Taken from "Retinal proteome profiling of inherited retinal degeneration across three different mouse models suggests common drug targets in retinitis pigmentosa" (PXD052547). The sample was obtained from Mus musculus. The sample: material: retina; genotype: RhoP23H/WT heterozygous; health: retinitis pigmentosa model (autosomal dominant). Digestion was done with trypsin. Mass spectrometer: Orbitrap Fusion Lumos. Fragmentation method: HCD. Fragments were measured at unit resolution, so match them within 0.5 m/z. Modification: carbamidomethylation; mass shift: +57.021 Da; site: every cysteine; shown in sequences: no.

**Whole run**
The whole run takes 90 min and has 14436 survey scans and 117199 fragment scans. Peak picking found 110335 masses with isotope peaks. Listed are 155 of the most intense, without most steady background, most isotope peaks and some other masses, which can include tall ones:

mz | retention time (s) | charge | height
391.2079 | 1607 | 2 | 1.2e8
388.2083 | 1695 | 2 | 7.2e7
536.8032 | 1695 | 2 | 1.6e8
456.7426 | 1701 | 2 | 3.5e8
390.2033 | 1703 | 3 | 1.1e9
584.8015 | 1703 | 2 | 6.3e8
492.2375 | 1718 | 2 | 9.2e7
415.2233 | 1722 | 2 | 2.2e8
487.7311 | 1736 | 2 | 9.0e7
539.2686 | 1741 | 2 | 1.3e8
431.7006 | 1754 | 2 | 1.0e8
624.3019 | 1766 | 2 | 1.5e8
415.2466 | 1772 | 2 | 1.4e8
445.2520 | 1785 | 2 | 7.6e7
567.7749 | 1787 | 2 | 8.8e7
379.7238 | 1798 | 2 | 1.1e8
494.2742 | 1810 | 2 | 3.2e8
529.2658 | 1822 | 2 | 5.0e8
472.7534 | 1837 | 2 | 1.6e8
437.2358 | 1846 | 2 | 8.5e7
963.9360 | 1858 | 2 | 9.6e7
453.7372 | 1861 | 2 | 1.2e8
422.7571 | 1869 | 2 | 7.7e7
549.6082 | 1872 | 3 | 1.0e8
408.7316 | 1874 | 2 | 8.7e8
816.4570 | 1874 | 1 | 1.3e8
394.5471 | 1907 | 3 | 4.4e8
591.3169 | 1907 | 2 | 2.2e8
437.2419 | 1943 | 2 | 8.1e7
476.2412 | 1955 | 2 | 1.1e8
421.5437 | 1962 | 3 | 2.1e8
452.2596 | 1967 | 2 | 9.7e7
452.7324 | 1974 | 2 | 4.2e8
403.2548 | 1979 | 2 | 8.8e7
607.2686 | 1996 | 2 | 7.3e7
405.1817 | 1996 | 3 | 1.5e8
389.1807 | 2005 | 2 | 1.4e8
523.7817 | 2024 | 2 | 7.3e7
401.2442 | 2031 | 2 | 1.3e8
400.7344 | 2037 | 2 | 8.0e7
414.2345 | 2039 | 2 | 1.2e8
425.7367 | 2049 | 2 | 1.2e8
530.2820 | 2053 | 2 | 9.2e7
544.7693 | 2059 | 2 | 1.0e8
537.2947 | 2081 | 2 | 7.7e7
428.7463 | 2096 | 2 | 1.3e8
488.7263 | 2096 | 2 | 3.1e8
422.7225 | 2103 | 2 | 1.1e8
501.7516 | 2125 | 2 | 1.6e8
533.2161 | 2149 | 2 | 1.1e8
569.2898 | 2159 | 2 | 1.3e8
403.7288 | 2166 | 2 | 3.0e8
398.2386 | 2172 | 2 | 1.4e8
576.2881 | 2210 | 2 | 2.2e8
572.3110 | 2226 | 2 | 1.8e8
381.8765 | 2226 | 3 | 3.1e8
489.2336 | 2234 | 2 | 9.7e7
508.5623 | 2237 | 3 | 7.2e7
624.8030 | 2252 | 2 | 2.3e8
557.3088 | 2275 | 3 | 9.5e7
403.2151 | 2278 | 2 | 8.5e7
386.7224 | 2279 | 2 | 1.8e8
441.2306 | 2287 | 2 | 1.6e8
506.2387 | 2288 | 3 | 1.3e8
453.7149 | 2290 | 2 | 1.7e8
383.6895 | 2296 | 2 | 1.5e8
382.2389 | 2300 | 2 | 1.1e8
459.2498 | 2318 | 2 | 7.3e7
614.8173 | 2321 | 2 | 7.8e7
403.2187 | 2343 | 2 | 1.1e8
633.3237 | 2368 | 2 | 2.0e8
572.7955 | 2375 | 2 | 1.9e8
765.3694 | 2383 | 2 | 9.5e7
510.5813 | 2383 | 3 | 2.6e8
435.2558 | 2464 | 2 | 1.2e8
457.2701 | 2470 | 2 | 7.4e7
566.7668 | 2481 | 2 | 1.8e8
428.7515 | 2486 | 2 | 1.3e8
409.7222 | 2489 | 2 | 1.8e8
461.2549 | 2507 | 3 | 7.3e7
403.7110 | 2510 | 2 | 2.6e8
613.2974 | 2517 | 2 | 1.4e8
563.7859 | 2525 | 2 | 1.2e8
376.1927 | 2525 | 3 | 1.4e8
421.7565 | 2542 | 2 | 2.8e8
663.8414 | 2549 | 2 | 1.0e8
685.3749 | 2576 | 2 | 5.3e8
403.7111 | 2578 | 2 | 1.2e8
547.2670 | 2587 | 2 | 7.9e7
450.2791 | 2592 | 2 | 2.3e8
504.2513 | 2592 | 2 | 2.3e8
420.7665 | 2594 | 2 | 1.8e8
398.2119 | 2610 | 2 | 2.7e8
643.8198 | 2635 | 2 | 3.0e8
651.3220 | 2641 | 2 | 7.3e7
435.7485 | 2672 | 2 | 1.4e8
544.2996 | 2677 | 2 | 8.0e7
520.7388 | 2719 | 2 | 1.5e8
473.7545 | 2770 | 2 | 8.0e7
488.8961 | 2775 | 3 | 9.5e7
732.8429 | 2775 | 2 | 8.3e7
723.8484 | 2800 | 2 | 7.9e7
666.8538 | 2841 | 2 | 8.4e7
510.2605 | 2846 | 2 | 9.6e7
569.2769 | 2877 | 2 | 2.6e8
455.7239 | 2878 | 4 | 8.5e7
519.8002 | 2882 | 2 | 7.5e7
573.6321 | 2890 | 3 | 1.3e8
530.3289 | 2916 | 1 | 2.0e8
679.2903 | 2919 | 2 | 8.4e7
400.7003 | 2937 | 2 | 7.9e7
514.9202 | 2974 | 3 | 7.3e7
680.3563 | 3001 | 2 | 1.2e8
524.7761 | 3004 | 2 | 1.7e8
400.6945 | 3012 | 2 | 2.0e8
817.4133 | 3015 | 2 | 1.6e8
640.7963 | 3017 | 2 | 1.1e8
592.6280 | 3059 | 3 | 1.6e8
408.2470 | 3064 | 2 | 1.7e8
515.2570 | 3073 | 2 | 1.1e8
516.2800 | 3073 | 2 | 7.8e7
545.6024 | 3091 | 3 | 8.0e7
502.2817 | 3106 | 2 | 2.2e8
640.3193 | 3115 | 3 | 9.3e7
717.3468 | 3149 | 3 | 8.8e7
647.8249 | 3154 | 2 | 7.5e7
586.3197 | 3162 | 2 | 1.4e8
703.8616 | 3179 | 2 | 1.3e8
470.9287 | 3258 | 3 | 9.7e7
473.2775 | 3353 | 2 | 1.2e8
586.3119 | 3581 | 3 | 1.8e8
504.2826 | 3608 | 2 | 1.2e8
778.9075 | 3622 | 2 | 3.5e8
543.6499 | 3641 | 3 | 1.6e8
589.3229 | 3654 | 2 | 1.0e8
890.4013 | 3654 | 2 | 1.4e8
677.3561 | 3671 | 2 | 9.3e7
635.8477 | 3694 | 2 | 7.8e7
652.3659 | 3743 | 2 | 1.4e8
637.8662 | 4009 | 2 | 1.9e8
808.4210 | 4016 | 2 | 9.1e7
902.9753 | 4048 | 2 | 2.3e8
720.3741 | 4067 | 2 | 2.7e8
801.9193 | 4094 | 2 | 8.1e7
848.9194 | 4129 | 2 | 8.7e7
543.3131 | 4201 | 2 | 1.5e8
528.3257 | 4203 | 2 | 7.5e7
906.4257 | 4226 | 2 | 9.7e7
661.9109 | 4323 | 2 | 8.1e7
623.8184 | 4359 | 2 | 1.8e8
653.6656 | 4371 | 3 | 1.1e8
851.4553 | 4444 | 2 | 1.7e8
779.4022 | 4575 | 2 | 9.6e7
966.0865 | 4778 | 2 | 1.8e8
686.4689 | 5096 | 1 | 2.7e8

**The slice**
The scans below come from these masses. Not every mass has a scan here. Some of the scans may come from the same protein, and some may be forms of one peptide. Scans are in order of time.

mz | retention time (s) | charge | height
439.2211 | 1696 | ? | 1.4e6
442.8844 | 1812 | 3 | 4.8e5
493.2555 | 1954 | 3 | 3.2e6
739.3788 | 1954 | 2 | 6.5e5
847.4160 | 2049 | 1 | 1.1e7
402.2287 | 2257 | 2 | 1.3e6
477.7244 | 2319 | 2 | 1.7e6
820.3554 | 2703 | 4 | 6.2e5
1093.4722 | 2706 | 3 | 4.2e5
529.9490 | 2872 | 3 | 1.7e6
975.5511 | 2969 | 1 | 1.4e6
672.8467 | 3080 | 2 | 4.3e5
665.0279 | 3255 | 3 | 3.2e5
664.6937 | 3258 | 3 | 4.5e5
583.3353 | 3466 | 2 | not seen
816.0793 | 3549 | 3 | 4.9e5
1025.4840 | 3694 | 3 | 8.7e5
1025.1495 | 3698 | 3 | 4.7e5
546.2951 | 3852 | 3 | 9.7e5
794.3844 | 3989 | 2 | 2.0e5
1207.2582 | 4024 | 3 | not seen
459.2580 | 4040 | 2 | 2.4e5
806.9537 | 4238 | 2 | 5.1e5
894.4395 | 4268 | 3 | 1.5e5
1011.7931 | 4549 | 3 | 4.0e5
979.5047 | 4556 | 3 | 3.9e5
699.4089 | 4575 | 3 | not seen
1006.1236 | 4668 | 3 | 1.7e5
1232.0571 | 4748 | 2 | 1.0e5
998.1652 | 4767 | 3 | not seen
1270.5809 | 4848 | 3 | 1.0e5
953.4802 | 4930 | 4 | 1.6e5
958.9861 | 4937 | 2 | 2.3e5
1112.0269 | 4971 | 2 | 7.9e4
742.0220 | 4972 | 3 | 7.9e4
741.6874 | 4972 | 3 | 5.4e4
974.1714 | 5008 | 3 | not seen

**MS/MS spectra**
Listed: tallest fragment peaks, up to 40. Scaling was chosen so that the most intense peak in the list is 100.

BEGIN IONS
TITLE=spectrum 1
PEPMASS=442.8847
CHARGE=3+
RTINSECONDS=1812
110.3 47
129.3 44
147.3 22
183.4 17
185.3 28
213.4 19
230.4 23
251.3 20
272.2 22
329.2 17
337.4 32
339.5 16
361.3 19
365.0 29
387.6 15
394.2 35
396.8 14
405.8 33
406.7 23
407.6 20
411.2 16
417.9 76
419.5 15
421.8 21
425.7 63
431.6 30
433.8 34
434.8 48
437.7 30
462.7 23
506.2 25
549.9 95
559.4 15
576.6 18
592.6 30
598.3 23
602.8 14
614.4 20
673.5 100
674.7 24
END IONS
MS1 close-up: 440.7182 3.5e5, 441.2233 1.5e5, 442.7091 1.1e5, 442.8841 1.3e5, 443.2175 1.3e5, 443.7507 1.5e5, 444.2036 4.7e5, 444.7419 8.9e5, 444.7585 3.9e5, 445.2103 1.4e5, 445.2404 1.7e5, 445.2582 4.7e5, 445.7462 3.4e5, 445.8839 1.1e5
Peak assignments:
673.5  y6
110.3  immonium H
405.8  y7++
337.4  y6++
506.2  y9++
674.7  y6 13C
462.7  y8++
361.3  y3
419.5  b8++
Proposed peptide: DNSSLHPSQVSR
Probability correct: 99%
From: Anoctamin-2 (Ano2, Q8CFW1)

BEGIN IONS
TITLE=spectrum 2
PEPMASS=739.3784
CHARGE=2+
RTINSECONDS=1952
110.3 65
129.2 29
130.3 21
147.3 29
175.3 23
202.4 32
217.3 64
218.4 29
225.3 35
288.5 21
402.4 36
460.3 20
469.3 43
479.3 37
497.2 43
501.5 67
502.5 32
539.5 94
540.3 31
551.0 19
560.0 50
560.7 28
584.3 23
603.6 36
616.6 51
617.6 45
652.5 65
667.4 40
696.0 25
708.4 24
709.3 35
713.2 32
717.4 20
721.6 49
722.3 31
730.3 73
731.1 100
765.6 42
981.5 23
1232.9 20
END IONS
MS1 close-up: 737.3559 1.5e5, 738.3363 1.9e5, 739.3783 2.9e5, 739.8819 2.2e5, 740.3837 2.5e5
Peak assignments:
539.5  y4
730.3  prec-H2O++
652.5  y5
110.3  immonium H
560.0  y9++
497.2  b6
765.6  y6
667.4  y12++
479.3  b6-H2O
402.4  y3
603.6  y10++
202.4  b3
540.3  y4 13C
696.0  y13++
175.3  y1
584.3  b7
981.5  y8
288.5  y2
551.0  y9-H2O++
Proposed peptide: SGGASHSELIHNLR
Probability correct: 99%
From: Protein-L-isoaspartate(D-aspartate) O-methyltransferase (Pcmt1, P23506)

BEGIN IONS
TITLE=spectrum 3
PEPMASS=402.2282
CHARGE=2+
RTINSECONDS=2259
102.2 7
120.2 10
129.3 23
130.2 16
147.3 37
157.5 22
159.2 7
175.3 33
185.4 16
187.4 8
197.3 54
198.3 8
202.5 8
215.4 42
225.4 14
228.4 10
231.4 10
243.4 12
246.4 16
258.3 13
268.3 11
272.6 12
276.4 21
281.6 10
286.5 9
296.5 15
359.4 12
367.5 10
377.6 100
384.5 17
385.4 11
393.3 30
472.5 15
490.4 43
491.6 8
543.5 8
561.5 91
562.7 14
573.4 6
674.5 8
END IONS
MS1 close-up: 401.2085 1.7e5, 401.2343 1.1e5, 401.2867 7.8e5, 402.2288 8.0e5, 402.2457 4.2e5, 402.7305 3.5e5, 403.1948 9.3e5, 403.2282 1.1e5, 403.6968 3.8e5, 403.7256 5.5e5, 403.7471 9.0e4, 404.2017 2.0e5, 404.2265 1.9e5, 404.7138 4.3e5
Peak assignments:
377.6  y3
561.5  y5
490.4  y4
215.4  a2
147.3  y1
393.3  prec-H2O++
129.3  y1-H2O
276.4  y2
472.5  y4-H2O
562.7  y5 13C
225.4  b2-H2O
258.3  y2-H2O
359.4  y3-H2O
243.4  b2
281.6  y5++
491.6  y4 13C
543.5  y5-H2O
674.5  y6
102.2  a1
Proposed peptide: ELALTEK
Probability correct: 99%
From: Protein-arginine deiminase type-2 (Padi2, Q08642)

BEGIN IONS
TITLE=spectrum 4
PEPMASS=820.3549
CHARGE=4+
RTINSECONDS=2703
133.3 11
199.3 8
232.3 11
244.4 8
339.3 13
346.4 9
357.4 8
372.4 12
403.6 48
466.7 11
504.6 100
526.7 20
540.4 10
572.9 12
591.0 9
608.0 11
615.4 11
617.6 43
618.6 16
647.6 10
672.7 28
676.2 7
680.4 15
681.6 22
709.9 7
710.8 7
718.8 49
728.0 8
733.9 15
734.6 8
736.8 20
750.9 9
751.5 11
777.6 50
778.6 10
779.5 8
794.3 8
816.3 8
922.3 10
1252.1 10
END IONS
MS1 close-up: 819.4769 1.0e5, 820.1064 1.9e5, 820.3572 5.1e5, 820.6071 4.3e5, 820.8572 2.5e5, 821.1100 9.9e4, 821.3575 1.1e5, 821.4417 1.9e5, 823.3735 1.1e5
Peak assignments:
504.6  y5
777.6  y7
718.8  y14++
403.6  y4
617.6  y6
672.7  b12++
736.8  b13++
618.6  y6 13C
733.9  b20+++
680.4  b7
751.5  b8
608.0  b11++
615.4  b16+++
778.6  y7 13C
647.6  b17+++
922.3  b16++
540.4  y10++
346.4  y3
591.0  y11++
Proposed peptide: AADAHVDAHYYEQNEQPTGTCAACITGGNR selected as M+1
Probability correct: 20%
Also possible: AADAHVDAHYYEQ[+0.9840]NEQPTGTCAACITGGNR [15%]; AADAHVDAHYYEQN[+0.9840]EQPTGTCAACITGGNR [5%]
From: Adenosine kinase (Adk, P55264), if the peptide is right

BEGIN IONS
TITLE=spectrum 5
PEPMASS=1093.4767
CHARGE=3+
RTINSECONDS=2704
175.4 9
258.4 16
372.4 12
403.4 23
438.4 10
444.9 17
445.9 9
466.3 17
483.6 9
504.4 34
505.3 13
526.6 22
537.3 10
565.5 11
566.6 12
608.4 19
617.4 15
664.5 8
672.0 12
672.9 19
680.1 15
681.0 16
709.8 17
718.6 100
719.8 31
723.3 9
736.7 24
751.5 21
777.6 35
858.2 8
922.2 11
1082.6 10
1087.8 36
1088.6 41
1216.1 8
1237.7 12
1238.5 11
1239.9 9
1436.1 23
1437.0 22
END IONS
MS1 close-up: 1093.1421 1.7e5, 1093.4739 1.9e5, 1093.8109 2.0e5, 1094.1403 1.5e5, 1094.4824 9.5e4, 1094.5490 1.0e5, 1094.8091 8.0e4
Peak assignments:
718.6  y14++
777.6  y7
504.4  y5
736.7  b13++
403.4  y4
526.6  b10++
751.5  b8
444.9  b9++
466.3  b5
258.4  b3
617.4  y6
505.3  y5 13C
1237.7  y12
1238.5  y12 13C
565.5  b6
922.2  b16++
537.3  a6
438.4  a5
175.4  y1
858.2  b15++
Proposed peptide: AADAHVDAHYYEQNEQPTGTCAACITGGNR selected as M+1
Probability correct: 60%
Also possible: AADAHVDAHYYEQ[+0.9840]NEQPTGTCAACITGGNR [10%]; AADAHVDAHYYEQN[+0.9840]EQPTGTCAACITGGNR [5%]
From: Adenosine kinase (Adk, P55264), if the peptide is right

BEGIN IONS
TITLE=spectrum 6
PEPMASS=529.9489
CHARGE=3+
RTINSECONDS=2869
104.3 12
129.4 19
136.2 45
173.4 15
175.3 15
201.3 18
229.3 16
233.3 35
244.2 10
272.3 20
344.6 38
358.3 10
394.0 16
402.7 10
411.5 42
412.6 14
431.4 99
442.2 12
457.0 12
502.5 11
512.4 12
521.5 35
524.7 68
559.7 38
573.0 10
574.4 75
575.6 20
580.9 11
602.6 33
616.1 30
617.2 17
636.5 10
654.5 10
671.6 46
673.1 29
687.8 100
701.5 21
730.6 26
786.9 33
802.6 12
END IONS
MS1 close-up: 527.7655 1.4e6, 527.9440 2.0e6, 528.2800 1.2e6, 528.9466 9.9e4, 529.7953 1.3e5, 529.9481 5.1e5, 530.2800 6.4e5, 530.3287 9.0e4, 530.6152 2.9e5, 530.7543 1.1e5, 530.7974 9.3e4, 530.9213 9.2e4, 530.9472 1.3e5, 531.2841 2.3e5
Peak assignments:
687.8  y5
574.4  y4
671.6  b6
136.2  immonium Y
411.5  y3
344.6  y5++
786.9  y6
673.1  y11++
730.6  y12++
575.6  y4 13C
394.0  y6++
175.3  y1
412.6  y3 13C
802.6  b7
104.3  immonium M
244.2  b2
Proposed peptide: KDIAQDMVLYHVR
Probability correct: 99%
From: Rod cGMP-specific 3',5'-cyclic phosphodiesterase subunit beta (Pde6b, P23440)

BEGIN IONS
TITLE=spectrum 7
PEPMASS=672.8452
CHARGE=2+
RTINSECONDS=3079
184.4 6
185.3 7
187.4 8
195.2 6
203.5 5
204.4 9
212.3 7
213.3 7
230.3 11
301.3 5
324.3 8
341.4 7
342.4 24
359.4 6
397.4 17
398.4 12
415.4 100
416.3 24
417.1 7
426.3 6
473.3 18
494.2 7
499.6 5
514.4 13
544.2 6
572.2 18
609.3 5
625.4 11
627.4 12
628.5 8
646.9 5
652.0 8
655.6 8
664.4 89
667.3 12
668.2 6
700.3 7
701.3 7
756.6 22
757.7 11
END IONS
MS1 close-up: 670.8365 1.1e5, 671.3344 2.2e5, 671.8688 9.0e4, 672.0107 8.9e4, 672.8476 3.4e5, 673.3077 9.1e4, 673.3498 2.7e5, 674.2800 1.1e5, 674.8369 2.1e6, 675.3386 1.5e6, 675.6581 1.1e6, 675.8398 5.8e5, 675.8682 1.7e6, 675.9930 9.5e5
Peak assignments:
415.4  y4
416.3  y4 13C
342.4  b3-NH3
756.6  y7
473.3  b4-NH3
397.4  y4-H2O
514.4  y5
627.4  y6
757.7  y7 13C
230.3  b2
204.4  y2
187.4  y2-NH3
212.3  b2-H2O
341.4  b3-H2O
359.4  b3
301.3  y3-NH3
Proposed peptide: QTEMVELVPNGK
Probability correct: 99%
From: Sodium-coupled neutral amino acid transporter 3 (Slc38a3, Q9DCP2)

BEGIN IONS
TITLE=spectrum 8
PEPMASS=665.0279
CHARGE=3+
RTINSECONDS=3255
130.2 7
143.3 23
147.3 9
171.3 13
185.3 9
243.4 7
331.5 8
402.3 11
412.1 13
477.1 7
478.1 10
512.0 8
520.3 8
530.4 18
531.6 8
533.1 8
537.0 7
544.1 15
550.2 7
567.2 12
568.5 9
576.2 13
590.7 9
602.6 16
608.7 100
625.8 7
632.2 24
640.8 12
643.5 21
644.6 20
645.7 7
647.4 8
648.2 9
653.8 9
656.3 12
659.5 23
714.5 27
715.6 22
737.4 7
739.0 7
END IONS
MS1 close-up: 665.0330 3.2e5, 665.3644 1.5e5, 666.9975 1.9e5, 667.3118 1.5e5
Peak assignments:
714.5  y7
643.5  y6
530.4  y5
171.3  b2
402.3  y4
147.3  y1
531.6  y5 13C
737.4  b7
130.2  y1-NH3
Proposed peptide: AVGPHQFLGNQEAIQAAIK selected as M+1
Probability correct: 85%
From: Bisphosphoglycerate mutase (Bpgm, P15327)

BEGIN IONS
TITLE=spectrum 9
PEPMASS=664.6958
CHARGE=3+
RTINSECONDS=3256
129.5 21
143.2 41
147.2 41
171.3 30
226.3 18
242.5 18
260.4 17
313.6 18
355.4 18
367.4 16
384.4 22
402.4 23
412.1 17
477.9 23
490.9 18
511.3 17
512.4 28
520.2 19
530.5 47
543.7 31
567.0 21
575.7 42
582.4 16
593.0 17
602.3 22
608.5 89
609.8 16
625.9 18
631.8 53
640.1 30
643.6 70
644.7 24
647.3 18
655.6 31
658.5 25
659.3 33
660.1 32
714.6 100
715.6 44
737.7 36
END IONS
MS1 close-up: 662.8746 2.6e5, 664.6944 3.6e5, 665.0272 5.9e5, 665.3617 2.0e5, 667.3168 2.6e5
Peak assignments:
714.6  y7
643.6  y6
530.5  y5
715.6  y7 13C
575.7  b11++
143.2  a2
147.2  y1
543.7  y10++
171.3  b2
640.1  b12++
644.7  y6 13C
402.4  y4
384.4  y4-H2O
260.4  y2
511.3  b10++
Proposed peptide: AVGPHQFLGNQEAIQAAIK
Probability correct: 99%
From: Bisphosphoglycerate mutase (Bpgm, P15327)

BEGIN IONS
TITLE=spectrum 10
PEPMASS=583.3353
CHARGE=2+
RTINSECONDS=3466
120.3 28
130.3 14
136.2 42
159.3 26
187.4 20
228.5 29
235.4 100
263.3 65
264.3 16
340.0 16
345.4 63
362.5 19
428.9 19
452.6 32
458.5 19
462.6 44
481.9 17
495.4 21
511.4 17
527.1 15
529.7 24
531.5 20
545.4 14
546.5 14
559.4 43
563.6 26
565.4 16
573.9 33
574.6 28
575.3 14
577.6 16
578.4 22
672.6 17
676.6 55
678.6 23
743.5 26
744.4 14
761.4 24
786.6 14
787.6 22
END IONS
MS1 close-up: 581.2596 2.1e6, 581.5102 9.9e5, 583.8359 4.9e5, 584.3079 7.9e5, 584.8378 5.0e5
Peak assignments:
235.4  a2
263.3  b2
676.6  y6
462.6  y4
573.9  prec-H2O++
452.6  y8++
120.3  immonium F
563.6  y5
362.5  b3
130.3  y1-NH3
546.5  y5-NH3
786.6  y7-H2O
Proposed peptide: YVVQITPAFK
Probability correct: 99%
From: Putative nucleotidyltransferase MAB21L1 (Mab21l1, O70299) (or a close relative)

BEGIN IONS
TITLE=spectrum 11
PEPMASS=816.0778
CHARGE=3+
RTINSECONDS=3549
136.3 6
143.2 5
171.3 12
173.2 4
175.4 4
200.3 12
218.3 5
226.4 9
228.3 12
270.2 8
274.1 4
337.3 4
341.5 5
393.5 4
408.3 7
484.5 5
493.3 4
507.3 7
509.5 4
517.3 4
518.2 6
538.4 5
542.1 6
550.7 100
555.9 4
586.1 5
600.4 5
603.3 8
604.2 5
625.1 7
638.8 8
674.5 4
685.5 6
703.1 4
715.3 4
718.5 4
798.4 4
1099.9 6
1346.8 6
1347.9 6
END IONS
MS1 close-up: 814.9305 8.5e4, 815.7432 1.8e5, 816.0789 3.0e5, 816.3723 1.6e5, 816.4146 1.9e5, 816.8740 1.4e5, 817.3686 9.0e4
Peak assignments:
550.7  y10++
171.3  b2
200.3  y2-H2O
270.2  b3
1346.8  b13
1347.9  b13 13C
1099.9  y10
136.3  immonium Y
143.2  a2
218.3  y2
586.1  y11++
718.5  y6
Proposed peptide: VAVYSPHTAYDAAPQGVNSWLAK selected as M+1
Probability correct: 85%
From: NIF3-like protein 1 (Nif3l1, Q9EQ80)

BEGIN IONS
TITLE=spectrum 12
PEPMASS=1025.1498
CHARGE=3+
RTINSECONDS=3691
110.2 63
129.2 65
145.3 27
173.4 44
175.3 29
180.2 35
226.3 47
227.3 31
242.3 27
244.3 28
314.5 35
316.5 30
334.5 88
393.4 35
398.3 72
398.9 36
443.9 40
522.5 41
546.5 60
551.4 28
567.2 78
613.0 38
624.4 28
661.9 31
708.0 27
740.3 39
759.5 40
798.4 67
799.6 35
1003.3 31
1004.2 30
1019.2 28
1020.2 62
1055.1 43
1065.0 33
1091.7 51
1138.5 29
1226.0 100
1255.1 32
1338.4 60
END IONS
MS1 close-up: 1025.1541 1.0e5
Peak assignments:
129.2  y1-H2O
110.2  immonium H
546.5  y5
1091.7  y10
173.4  b2
759.5  y14++
1065.0  y20++
244.3  y2-NH3
1019.2  prec-H2O+++
145.3  a2
708.0  b13++
242.3  b3-H2O
Proposed peptide: TASIDSNQEPYAHAAPESIPATFEDAVNK
Probability correct: 90%
From: NAD-dependent malic enzyme, mitochondrial (Me2, Q99KE1)

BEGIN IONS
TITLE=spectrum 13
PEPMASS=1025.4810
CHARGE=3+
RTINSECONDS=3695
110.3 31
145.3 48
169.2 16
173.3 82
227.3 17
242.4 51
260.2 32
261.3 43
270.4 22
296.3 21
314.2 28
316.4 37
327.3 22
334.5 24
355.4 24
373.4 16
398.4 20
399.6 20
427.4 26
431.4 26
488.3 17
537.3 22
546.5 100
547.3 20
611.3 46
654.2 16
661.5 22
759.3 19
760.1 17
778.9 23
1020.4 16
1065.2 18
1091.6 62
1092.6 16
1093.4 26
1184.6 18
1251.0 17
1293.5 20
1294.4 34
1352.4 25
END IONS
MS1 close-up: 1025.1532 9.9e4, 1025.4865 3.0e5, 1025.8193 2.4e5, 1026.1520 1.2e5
Peak assignments:
546.5  y5
173.3  b2
1091.6  y10
145.3  a2
261.3  y2
260.2  b3
110.3  immonium H
431.4  y4
355.4  b4-H2O
778.9  b15++
661.5  a7
1293.5  y24++
759.3  y14++
488.3  b5
1092.6  y10 13C
373.4  b4
Proposed peptide: TASIDSNQEPYAHAAPESIPATFEDAVNK selected as M+1
Probability correct: 65%
Also possible: TASIDSN[+0.9840]QEPYAHAAPESIPATFEDAVNK [5%]; TASIDSNQ[+0.9840]EPYAHAAPESIPATFEDAVNK [5%]
From: NAD-dependent malic enzyme, mitochondrial (Me2, Q99KE1), if the peptide is right

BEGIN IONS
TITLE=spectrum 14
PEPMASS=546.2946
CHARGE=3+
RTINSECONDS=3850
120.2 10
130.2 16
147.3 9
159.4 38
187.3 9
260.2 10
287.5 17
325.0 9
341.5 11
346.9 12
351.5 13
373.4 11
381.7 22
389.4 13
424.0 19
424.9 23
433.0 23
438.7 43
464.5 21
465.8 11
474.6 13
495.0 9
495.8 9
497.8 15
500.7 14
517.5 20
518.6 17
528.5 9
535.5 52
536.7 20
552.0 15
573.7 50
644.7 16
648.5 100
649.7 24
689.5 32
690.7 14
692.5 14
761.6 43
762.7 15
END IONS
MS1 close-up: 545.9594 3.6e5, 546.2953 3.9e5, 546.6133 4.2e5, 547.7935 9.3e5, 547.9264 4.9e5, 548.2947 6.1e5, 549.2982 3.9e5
Peak assignments:
648.5  y5
535.5  b5
761.6  y6
438.7  b8++
159.4  immonium W
689.5  b7
649.7  y5 13C
464.5  b4
517.5  y4
536.7  b5 13C
130.2  y1-NH3
762.7  y6 13C
351.5  b3
389.4  y3
474.6  y7++
147.3  y1
325.0  y5++
495.0  b9++
Proposed peptide: NVHLAPGWLMQLEK selected as M+1
Probability correct: 90%
From: Cytoplasmic dynein 1 heavy chain 1 (Dync1h1, Q9JHU4)

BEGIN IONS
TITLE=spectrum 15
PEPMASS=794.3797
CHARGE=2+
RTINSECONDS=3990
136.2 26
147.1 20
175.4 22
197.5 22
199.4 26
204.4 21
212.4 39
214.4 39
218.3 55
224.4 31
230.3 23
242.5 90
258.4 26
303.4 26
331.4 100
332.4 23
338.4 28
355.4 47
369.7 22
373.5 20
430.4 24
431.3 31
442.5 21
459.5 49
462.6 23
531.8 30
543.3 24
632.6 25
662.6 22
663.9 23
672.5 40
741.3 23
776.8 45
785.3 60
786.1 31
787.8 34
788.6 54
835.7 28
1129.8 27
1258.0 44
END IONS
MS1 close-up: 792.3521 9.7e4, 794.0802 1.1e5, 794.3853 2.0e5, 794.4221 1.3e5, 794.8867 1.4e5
Peak assignments:
331.4  b3
785.3  prec-H2O++
218.3  b2
459.5  b4
355.4  y3-H2O
1258.0  y10
672.5  y6
835.7  y7
1129.8  y9
303.4  a3
136.2  immonium Y
543.3  y5
430.4  y4
175.4  y1
442.5  b4-NH3
373.5  y3
Proposed peptide: CGIQMYYELGVVR
Probability correct: 90%
From: Rod cGMP-specific 3',5'-cyclic phosphodiesterase subunit beta (Pde6b, P23440)

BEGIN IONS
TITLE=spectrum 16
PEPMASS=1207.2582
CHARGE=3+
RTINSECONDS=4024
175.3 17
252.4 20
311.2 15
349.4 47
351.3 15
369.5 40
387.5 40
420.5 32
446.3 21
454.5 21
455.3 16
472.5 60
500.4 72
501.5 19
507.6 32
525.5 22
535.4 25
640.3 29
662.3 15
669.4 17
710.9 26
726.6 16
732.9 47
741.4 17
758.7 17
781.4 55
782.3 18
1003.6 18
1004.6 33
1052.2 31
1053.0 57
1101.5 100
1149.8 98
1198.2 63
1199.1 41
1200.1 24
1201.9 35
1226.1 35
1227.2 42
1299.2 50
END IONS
Peak assignments:
500.4  b5
781.4  y16++
369.5  y7++
387.5  b4
1226.1  y26++
420.5  y4
1052.2  y22++
710.9  b16++
535.4  y5
501.5  b5 13C
1003.6  y21++
741.4  b8
175.3  y1
662.3  b15++
Proposed peptide: ELSGLPSGPSVGSGPPPPPPGPPPPPISTSSGSDDSASR selected as M+1
Probability correct: 30%
From: Adenylyl cyclase-associated protein 1 (Cap1, P40124), if the peptide is right

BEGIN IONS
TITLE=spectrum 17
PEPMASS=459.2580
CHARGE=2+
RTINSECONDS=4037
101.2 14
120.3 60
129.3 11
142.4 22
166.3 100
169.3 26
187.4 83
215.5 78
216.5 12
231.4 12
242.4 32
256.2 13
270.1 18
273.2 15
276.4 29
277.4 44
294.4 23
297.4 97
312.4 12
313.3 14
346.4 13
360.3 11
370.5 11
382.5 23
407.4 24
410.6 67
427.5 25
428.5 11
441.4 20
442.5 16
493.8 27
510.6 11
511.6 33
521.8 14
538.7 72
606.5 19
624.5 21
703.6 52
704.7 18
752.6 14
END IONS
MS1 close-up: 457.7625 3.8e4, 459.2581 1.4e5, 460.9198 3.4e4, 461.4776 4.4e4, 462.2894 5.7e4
Peak assignments:
166.3  y1
187.4  a2
215.5  b2
120.3  immonium F
703.6  y6
511.6  b5
276.4  y2-H2O
407.4  y3
294.4  y2 or b3-H2O
624.5  b6
606.5  y5
704.7  y6 13C
752.6  b7
312.4  b3
Proposed peptide: LTPAQLQF
Probability correct: 95%
From: Cytochrome c oxidase assembly factor 3 homolog, mitochondrial (Coa3, Q9D2R6)

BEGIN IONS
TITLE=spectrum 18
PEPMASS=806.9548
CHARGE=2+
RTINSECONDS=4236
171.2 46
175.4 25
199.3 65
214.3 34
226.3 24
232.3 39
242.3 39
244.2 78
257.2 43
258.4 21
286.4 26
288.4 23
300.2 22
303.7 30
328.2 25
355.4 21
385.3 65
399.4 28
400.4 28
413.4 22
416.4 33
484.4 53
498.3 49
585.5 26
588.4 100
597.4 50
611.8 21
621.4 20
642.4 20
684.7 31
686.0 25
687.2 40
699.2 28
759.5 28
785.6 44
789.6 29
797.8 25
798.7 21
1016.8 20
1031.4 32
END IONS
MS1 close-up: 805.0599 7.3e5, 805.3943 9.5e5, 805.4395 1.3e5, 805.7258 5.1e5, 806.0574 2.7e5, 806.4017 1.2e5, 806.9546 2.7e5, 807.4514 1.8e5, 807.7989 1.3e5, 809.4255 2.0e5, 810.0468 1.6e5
Peak assignments:
244.2  y2
597.4  b5
242.3  b2
214.3  a2
789.6  y7
400.4  y4
226.3  y2-H2O
355.4  b3
642.4  y6
1016.8  y9
Proposed peptide: QLIQNNIFEIGVPK
Probability correct: 99%
From: Anoctamin-2 (Ano2, Q8CFW1)

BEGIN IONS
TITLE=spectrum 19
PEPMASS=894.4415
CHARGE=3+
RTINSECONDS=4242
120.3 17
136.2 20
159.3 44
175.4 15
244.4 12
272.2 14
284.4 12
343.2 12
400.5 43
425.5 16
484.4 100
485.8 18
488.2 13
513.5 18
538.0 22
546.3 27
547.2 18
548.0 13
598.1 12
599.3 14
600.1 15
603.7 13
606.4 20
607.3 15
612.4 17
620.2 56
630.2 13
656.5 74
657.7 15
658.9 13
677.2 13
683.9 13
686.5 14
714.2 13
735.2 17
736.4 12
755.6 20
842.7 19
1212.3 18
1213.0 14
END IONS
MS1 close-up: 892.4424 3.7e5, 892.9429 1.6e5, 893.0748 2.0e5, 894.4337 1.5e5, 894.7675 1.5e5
Peak assignments:
484.4  y4
656.5  y6
538.0  b10++
755.6  y7
136.2  immonium Y
842.7  y8 or b15++
175.4  y1
272.2  a3
683.9  b12++
Proposed peptide: LEGDM[+15.9949]ATIQVYEETSGVSVGDPVLR
Probability correct: 90%
From: V-type proton ATPase catalytic subunit A (Atp6v1a, P50516)

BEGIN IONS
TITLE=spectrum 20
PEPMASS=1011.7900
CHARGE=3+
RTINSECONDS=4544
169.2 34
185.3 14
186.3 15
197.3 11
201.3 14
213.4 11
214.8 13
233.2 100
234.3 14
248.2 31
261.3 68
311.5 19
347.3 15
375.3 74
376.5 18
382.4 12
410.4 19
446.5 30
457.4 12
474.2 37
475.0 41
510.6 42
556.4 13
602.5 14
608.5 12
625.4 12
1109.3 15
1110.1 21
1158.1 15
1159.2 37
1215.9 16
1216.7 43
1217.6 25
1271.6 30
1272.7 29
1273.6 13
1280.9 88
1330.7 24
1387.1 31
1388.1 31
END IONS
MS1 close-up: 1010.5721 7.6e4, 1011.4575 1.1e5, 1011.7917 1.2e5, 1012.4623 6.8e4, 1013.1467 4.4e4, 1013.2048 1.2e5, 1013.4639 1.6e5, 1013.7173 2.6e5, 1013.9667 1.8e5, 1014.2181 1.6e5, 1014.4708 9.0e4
Peak assignments:
233.2  a2
1280.9  y22++
375.3  b3
261.3  b2
510.6  y4
474.2  b4
248.2  y2
1387.1  y24++
1271.6  y22-H2O++
376.5  b3 13C
1109.3  y19++
347.3  y3
608.5  y5-NH3
457.4  b4-NH3
625.4  y5
Proposed peptide: M[+15.9949]INVQ[+0.9840]DVAECPHFSSFADELTDYVTK
Probability correct: 20%
Also possible: M[+15.9949]INVQDVAECPHFSSFADELTDYVTK selected as M+1 [15%]
From: Rod cGMP-specific 3',5'-cyclic phosphodiesterase subunit beta (Pde6b, P23440), if the peptide is right

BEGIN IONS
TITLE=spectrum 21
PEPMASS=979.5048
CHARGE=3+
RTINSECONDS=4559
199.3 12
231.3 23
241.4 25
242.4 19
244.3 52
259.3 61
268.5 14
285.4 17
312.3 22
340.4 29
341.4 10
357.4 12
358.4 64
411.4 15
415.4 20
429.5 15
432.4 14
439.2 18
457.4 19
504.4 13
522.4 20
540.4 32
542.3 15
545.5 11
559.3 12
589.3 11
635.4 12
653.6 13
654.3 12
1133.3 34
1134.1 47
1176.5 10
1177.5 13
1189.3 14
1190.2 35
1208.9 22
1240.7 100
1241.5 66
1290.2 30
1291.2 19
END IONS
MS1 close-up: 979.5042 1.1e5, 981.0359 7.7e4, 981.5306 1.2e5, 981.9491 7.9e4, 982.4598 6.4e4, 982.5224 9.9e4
Peak assignments:
358.4  b3
259.3  b2
244.3  y2
1133.3  y19++
540.4  b5-H2O or y9++
340.4  y3-NH3 or b3-H2O
231.3  a2
457.4  b4
439.2  b4-H2O
429.5  a4
542.3  y5
357.4  y3
589.3  y10++
1176.5  y10
Proposed peptide: EEVVTIDTWM[+15.9949]QGLLKPTCLYGQLPK selected as M+1
Probability correct: 40%
Also possible: EEVVTIDTWM[+15.9949]Q[+0.9840]GLLKPTCLYGQLPK [20%]; EEVVTIDTWM[+15.9949]QGLLKPTCLYGQ[+0.9840]LPK [10%]
From: Glutathione S-transferase P 1 (Gstp1, P19157) (or a close relative), if the peptide is right

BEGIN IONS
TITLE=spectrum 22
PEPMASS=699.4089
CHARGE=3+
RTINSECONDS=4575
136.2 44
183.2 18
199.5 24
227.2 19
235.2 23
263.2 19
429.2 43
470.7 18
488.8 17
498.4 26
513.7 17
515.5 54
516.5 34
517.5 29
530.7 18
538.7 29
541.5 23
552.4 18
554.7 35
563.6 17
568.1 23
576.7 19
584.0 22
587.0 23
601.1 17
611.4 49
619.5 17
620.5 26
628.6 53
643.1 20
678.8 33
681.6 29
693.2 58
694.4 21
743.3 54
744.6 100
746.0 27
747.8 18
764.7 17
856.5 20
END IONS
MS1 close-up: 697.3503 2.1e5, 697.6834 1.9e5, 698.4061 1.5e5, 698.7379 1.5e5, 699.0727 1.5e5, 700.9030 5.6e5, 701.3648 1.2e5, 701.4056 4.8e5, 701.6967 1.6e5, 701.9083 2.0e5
Peak assignments:
429.2  b13+++
678.8  b14++
856.5  b9-H2O
643.1  b13++
Proposed peptide: KSSAKASLTLLSPASALPTPR
Probability correct: 45%
From: C-C motif chemokine (Ccl19, A0A0N4SUZ8), if the peptide is right

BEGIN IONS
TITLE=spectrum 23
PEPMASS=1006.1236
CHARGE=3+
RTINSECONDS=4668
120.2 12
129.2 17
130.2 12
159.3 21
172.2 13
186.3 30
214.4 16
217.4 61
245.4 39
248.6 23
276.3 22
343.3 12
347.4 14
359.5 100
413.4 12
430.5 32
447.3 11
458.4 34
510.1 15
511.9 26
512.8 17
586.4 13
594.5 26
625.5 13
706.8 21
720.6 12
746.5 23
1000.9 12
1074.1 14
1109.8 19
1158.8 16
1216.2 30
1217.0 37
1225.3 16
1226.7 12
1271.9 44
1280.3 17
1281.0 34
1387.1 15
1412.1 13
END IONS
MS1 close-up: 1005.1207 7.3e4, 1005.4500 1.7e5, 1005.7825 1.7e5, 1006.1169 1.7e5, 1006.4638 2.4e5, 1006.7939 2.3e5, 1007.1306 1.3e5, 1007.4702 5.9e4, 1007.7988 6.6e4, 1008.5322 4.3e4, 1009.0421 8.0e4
Peak assignments:
359.5  b3
217.4  a2
245.4  b2
458.4  b4
430.5  a4
1216.2  y21++
248.6  y2
129.2  y1-H2O
1280.3  y22++
1158.8  y20++
347.4  y3
586.4  b5
625.5  y5
120.2  immonium F
Proposed peptide: MINVQDVAECPHFSSFADELTDYVTK
Probability correct: 90%
From: Rod cGMP-specific 3',5'-cyclic phosphodiesterase subunit beta (Pde6b, P23440)

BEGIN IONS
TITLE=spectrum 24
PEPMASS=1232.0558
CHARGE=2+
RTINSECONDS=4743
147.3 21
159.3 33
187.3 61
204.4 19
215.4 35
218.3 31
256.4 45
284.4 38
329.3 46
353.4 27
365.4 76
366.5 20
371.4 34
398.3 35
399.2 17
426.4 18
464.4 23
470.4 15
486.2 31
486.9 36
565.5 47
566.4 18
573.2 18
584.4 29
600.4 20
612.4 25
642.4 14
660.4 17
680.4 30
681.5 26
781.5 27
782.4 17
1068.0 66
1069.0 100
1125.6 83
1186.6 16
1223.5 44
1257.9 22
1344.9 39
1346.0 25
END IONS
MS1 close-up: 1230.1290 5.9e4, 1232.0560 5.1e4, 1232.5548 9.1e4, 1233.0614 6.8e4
Peak assignments:
365.4  y3
1068.0  y19++
187.3  a2
565.5  y5
329.3  b3
1223.5  prec-H2O++
1344.9  y12
215.4  b2
398.3  a4
159.3  immonium W
218.3  y2
680.4  y6
584.4  a5
781.5  y7
1346.0  y12 13C
612.4  b5
464.4  y4
1257.9  y11
147.3  y1
366.5  y3 13C
426.4  b4
566.4  y5 13C
782.4  y7 13C
1186.6  y10
Proposed peptide: TINPWSDSSMSAEEFTDTVFAK
Probability correct: 99%
From: Guanylyl cyclase-activating protein 1 (Guca1a, P43081)

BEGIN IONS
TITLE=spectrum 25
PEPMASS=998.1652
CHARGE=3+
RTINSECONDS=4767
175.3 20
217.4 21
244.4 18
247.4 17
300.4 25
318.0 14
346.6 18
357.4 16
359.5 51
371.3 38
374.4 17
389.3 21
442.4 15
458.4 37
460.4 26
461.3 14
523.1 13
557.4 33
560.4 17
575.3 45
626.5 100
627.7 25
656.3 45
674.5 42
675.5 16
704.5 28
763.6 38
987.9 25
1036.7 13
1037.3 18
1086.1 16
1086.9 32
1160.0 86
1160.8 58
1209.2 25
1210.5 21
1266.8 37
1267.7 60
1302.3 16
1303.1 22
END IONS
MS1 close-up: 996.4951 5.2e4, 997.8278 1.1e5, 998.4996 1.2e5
Peak assignments:
626.5  y6
1160.0  y21++
1267.7  b12 or b24++
359.5  y3
575.3  b6
674.5  b7
763.6  y7
371.3  b4-H2O
1266.8  y23++
458.4  y4
557.4  b6-H2O
460.4  b5
1209.2  y22++
627.7  y6 13C
217.4  b2
389.3  b4
175.3  y1
1302.3  y24++
1086.1  y20++
675.5  b7 13C
442.4  b5-H2O
1036.7  y19++
Proposed peptide: TDTAADVFVVFTDNETFAGQVHPAVALR selected as M+1
Probability correct: 60%
Also possible: TDTAADVFVVFTDNETFAGQ[+0.9840]VHPAVALR [20%]
From: RNA-binding protein Ro60 (RO60, O08848), if the peptide is right

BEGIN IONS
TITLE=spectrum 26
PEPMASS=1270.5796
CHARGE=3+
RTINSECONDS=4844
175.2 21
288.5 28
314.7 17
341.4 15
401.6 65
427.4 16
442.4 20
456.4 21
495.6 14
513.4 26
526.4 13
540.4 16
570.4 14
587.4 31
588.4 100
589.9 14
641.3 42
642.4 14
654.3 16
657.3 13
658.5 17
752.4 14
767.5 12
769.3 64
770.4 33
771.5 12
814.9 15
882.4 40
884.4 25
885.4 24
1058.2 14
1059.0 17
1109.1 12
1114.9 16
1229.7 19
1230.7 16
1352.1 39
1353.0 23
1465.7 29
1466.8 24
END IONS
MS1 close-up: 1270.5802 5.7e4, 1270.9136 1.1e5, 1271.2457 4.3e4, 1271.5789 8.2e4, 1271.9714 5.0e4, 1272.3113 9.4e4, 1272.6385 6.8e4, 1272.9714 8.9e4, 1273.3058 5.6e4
Peak assignments:
401.6  y3
769.3  b8
641.3  b7
882.4  b9
770.4  b8 13C
587.4  y4
288.5  y2
513.4  b5
884.4  y7
456.4  b4
175.2  y1
1229.7  y10
1114.9  y9
1230.7  y10 13C
570.4  b6
752.4  b8-NH3
1058.2  y20++
642.4  b7 13C
Proposed peptide: DPDQGGAQIPEPCGTGDPGSAEASGTQDTEPSLWLLR
Probability correct: 90%
From: Cyclic nucleotide-gated channel beta-1 (Cngb1, E1AZ71)

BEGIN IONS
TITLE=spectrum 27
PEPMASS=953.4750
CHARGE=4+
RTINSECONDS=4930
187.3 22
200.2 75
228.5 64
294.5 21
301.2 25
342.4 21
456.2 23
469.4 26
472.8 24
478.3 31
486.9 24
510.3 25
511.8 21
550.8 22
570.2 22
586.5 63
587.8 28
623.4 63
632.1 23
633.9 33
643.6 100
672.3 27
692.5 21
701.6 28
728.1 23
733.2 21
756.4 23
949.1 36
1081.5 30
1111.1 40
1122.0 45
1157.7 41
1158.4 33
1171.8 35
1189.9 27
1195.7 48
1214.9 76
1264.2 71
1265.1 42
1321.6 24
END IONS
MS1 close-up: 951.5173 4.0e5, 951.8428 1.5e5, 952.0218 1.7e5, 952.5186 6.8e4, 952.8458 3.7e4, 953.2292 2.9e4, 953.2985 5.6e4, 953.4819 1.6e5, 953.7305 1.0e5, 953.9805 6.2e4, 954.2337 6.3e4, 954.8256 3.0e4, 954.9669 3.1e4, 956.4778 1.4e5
Peak assignments:
1214.9  y21++
200.2  a2
1264.2  y22++
228.5  b2 or b4++
586.5  b11++
623.4  y5
1195.7  y32+++
1122.0  y19++
1157.7  y31+++
949.1  prec-H2O++++
510.3  y4
486.9  b9++
456.2  y8++
692.5  b13++
294.5  y2
Proposed peptide: QVINNACATQAIVSVLLN[+0.9840]CTHQDVHLGETLSEFK
Probability correct: 35%
Also possible: QVINNACATQAIVSVLLNCTHQ[+0.9840]DVHLGETLSEFK [25%]; Q[+0.9840]VINNACATQAIVSVLLNCTHQDVHLGETLSEFK [5%]
From: Ubiquitin carboxyl-terminal hydrolase isozyme L5 (Uchl5, Q9WUP7), if the peptide is right

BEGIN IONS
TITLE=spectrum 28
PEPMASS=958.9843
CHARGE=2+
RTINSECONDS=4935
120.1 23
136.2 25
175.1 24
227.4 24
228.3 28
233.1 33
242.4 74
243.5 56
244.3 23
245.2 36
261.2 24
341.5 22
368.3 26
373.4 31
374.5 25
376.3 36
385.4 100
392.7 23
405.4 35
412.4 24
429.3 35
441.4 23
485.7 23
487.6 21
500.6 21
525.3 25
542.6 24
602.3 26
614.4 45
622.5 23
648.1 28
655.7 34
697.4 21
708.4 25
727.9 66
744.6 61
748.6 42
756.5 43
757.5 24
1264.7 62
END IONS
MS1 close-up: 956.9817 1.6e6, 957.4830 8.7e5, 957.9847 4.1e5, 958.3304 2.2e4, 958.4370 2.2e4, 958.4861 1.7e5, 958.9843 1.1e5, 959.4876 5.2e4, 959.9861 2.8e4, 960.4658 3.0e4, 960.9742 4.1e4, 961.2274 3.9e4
Peak assignments:
385.4  y3
614.4  y5
748.6  b6
376.3  b3
368.3  y3-NH3
261.2  b2
175.1  y1
120.1  immonium F
Proposed peptide: IFDEENILSELNDPLR
Probability correct: 99%
From: Potassium/sodium hyperpolarization-activated cyclic nucleotide-gated channel 1 (Hcn1, O88704)

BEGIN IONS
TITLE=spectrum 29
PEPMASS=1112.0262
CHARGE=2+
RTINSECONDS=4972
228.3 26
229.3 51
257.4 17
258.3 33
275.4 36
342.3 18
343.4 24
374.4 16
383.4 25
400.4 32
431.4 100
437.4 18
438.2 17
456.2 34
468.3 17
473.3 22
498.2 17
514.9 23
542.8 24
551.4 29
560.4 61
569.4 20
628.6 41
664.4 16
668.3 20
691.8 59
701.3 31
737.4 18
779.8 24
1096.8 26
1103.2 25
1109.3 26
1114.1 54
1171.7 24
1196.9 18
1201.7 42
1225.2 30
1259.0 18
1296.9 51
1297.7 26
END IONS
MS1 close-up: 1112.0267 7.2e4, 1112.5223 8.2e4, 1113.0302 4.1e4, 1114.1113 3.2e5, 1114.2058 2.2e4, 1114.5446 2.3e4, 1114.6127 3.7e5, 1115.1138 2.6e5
Peak assignments:
431.4  y4
560.4  y5
691.8  y6
229.3  b2
1296.9  y11
628.6  b6
275.4  y2
456.2  b4
258.3  y2-NH3
1096.8  y9
1297.7  y11 13C
1103.2  prec-H2O++
668.3  b7-NH3
342.3  b3
257.4  y2-H2O
374.4  y3
Proposed peptide: IDINGDGELSLEEFMEGVQK
Probability correct: 99%
From: Guanylyl cyclase-activating protein 1 (Guca1a, P43081)

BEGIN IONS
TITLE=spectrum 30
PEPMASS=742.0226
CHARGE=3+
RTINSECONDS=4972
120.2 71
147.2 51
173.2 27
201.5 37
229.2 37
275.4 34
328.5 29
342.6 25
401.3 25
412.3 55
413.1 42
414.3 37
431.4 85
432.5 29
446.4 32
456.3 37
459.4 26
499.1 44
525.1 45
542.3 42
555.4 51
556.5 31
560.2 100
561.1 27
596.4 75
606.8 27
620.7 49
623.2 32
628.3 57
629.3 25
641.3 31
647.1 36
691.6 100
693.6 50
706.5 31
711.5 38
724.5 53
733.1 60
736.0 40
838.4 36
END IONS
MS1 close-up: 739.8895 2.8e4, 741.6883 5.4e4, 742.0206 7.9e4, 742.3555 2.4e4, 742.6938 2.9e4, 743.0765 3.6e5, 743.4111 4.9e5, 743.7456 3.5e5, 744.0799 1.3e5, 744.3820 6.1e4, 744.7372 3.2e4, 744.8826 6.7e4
Peak assignments:
691.6  y6
560.2  y5
431.4  y4
120.2  immonium F
628.3  b6
147.2  y1
693.6  b13++
736.0  prec-H2O+++
229.2  b2
456.3  b4
838.4  y7
275.4  y2
432.5  y4 13C
561.1  y5 13C
629.3  b6 13C
Proposed peptide: IDINGDGELSLEEFMEGVQK selected as M+1
Probability correct: 90%
Also possible: IDIN[+0.9840]GDGELSLEEFMEGVQK [10%]
From: Guanylyl cyclase-activating protein 1 (Guca1a, P43081)

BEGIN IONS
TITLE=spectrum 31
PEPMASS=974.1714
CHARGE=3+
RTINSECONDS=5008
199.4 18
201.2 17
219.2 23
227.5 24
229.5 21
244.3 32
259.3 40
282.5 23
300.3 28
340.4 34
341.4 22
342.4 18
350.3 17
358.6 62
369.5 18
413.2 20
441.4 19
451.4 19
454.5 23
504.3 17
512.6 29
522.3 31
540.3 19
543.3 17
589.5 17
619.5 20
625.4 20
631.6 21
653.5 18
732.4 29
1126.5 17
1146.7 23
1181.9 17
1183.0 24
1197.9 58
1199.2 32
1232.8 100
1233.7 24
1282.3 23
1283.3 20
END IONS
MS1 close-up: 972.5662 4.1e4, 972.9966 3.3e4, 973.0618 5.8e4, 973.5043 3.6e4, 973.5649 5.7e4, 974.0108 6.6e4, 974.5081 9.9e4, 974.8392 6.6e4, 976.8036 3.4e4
Peak assignments:
1232.8  y21++
259.3  b2
340.4  b3-H2O or y3-NH3
244.3  y2
1282.3  y22++
229.5  b4++
653.5  b6-H2O or y11++
589.5  y10++
543.3  y5
Proposed peptide: EEVVTIDTWMQGLLKPTCLYGQ[+0.9840]LPK
Probability correct: 80%
Also possible: EEVVTIDTWMQGLLKPTCLYGQLPK selected as M+1 [5%]
From: Glutathione S-transferase P 1 (Gstp1, P19157) (or a close relative)

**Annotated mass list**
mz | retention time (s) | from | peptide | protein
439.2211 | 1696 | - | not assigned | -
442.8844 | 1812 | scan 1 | DNSSLHPSQVSR | Ano2
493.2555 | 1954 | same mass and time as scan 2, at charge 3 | SGGASHSELIHNLR | Pcmt1
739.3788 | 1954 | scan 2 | SGGASHSELIHNLR | Pcmt1
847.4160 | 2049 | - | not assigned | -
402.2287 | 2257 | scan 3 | ELALTEK | Padi2
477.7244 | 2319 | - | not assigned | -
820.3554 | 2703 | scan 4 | AADAHVDAHYYEQNEQPTGTCAACITGGNR selected as M+1 (only a guess) | Adk, if the peptide is right
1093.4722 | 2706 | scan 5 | AADAHVDAHYYEQNEQPTGTCAACITGGNR selected as M+1 (uncertain) | Adk, if the peptide is right
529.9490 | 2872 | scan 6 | KDIAQDMVLYHVR | Pde6b
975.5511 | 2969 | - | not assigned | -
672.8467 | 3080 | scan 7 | QTEMVELVPNGK | Slc38a3
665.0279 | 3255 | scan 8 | AVGPHQFLGNQEAIQAAIK selected as M+1 | Bpgm
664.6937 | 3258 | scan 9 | AVGPHQFLGNQEAIQAAIK | Bpgm
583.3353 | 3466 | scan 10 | YVVQITPAFK | Mab21l1 (or a close relative)
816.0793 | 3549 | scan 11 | VAVYSPHTAYDAAPQGVNSWLAK selected as M+1 | Nif3l1
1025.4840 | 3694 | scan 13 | TASIDSNQEPYAHAAPESIPATFEDAVNK selected as M+1 (uncertain) | Me2, if the peptide is right
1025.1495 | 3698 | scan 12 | TASIDSNQEPYAHAAPESIPATFEDAVNK | Me2
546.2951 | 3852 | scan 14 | NVHLAPGWLMQLEK selected as M+1 | Dync1h1
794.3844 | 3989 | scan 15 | CGIQMYYELGVVR | Pde6b
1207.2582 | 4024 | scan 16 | ELSGLPSGPSVGSGPPPPPPGPPPPPISTSSGSDDSASR selected as M+1 (only a guess) | Cap1, if the peptide is right
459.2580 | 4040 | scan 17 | LTPAQLQF | Coa3
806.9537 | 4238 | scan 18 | QLIQNNIFEIGVPK | Ano2
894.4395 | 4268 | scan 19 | LEGDM[+15.9949]ATIQVYEETSGVSVGDPVLR | Atp6v1a
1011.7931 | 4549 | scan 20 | M[+15.9949]INVQ[+0.9840]DVAECPHFSSFADELTDYVTK (only a guess) | Pde6b, if the peptide is right
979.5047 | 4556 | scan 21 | EEVVTIDTWM[+15.9949]QGLLKPTCLYGQLPK selected as M+1 (only a guess) | Gstp1 (or a close relative), if the peptide is right
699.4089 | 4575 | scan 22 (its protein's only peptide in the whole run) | KSSAKASLTLLSPASALPTPR (only a guess) | Ccl19, if the peptide is right (rests on one peptide)
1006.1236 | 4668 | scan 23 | MINVQDVAECPHFSSFADELTDYVTK | Pde6b
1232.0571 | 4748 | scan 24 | TINPWSDSSMSAEEFTDTVFAK | Guca1a
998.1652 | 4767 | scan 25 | TDTAADVFVVFTDNETFAGQVHPAVALR selected as M+1 (uncertain) | RO60, if the peptide is right
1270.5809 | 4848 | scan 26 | DPDQGGAQIPEPCGTGDPGSAEASGTQDTEPSLWLLR | Cngb1
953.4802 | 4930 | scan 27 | QVINNACATQAIVSVLLN[+0.9840]CTHQDVHLGETLSEFK (only a guess) | Uchl5, if the peptide is right
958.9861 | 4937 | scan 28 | IFDEENILSELNDPLR | Hcn1
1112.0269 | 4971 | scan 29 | IDINGDGELSLEEFMEGVQK | Guca1a
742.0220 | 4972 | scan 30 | IDINGDGELSLEEFMEGVQK selected as M+1 | Guca1a
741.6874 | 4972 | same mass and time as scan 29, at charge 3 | IDINGDGELSLEEFMEGVQK | Guca1a
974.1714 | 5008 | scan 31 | EEVVTIDTWMQGLLKPTCLYGQ[+0.9840]LPK (uncertain) | Gstp1 (or a close relative)

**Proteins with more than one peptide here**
- Scans 1 and 18: 2 peptides of Anoctamin-2 (Ano2, Q8CFW1). These scans cover residues 50-61 and 687-700 of its 1002 residues.
- Scans 6, 15 and 23: 3 peptides of Rod cGMP-specific 3',5'-cyclic phosphodiesterase subunit beta (Pde6b, P23440). These scans cover residues 148-173, 445-457 and 519-531 of its 856 residues. Scan 20 may belong here too.
- Scans 24, 29 and 30: 2 peptides of Guanylyl cyclase-activating protein 1 (Guca1a, P43081). These scans cover residues 121-162 of its 202 residues.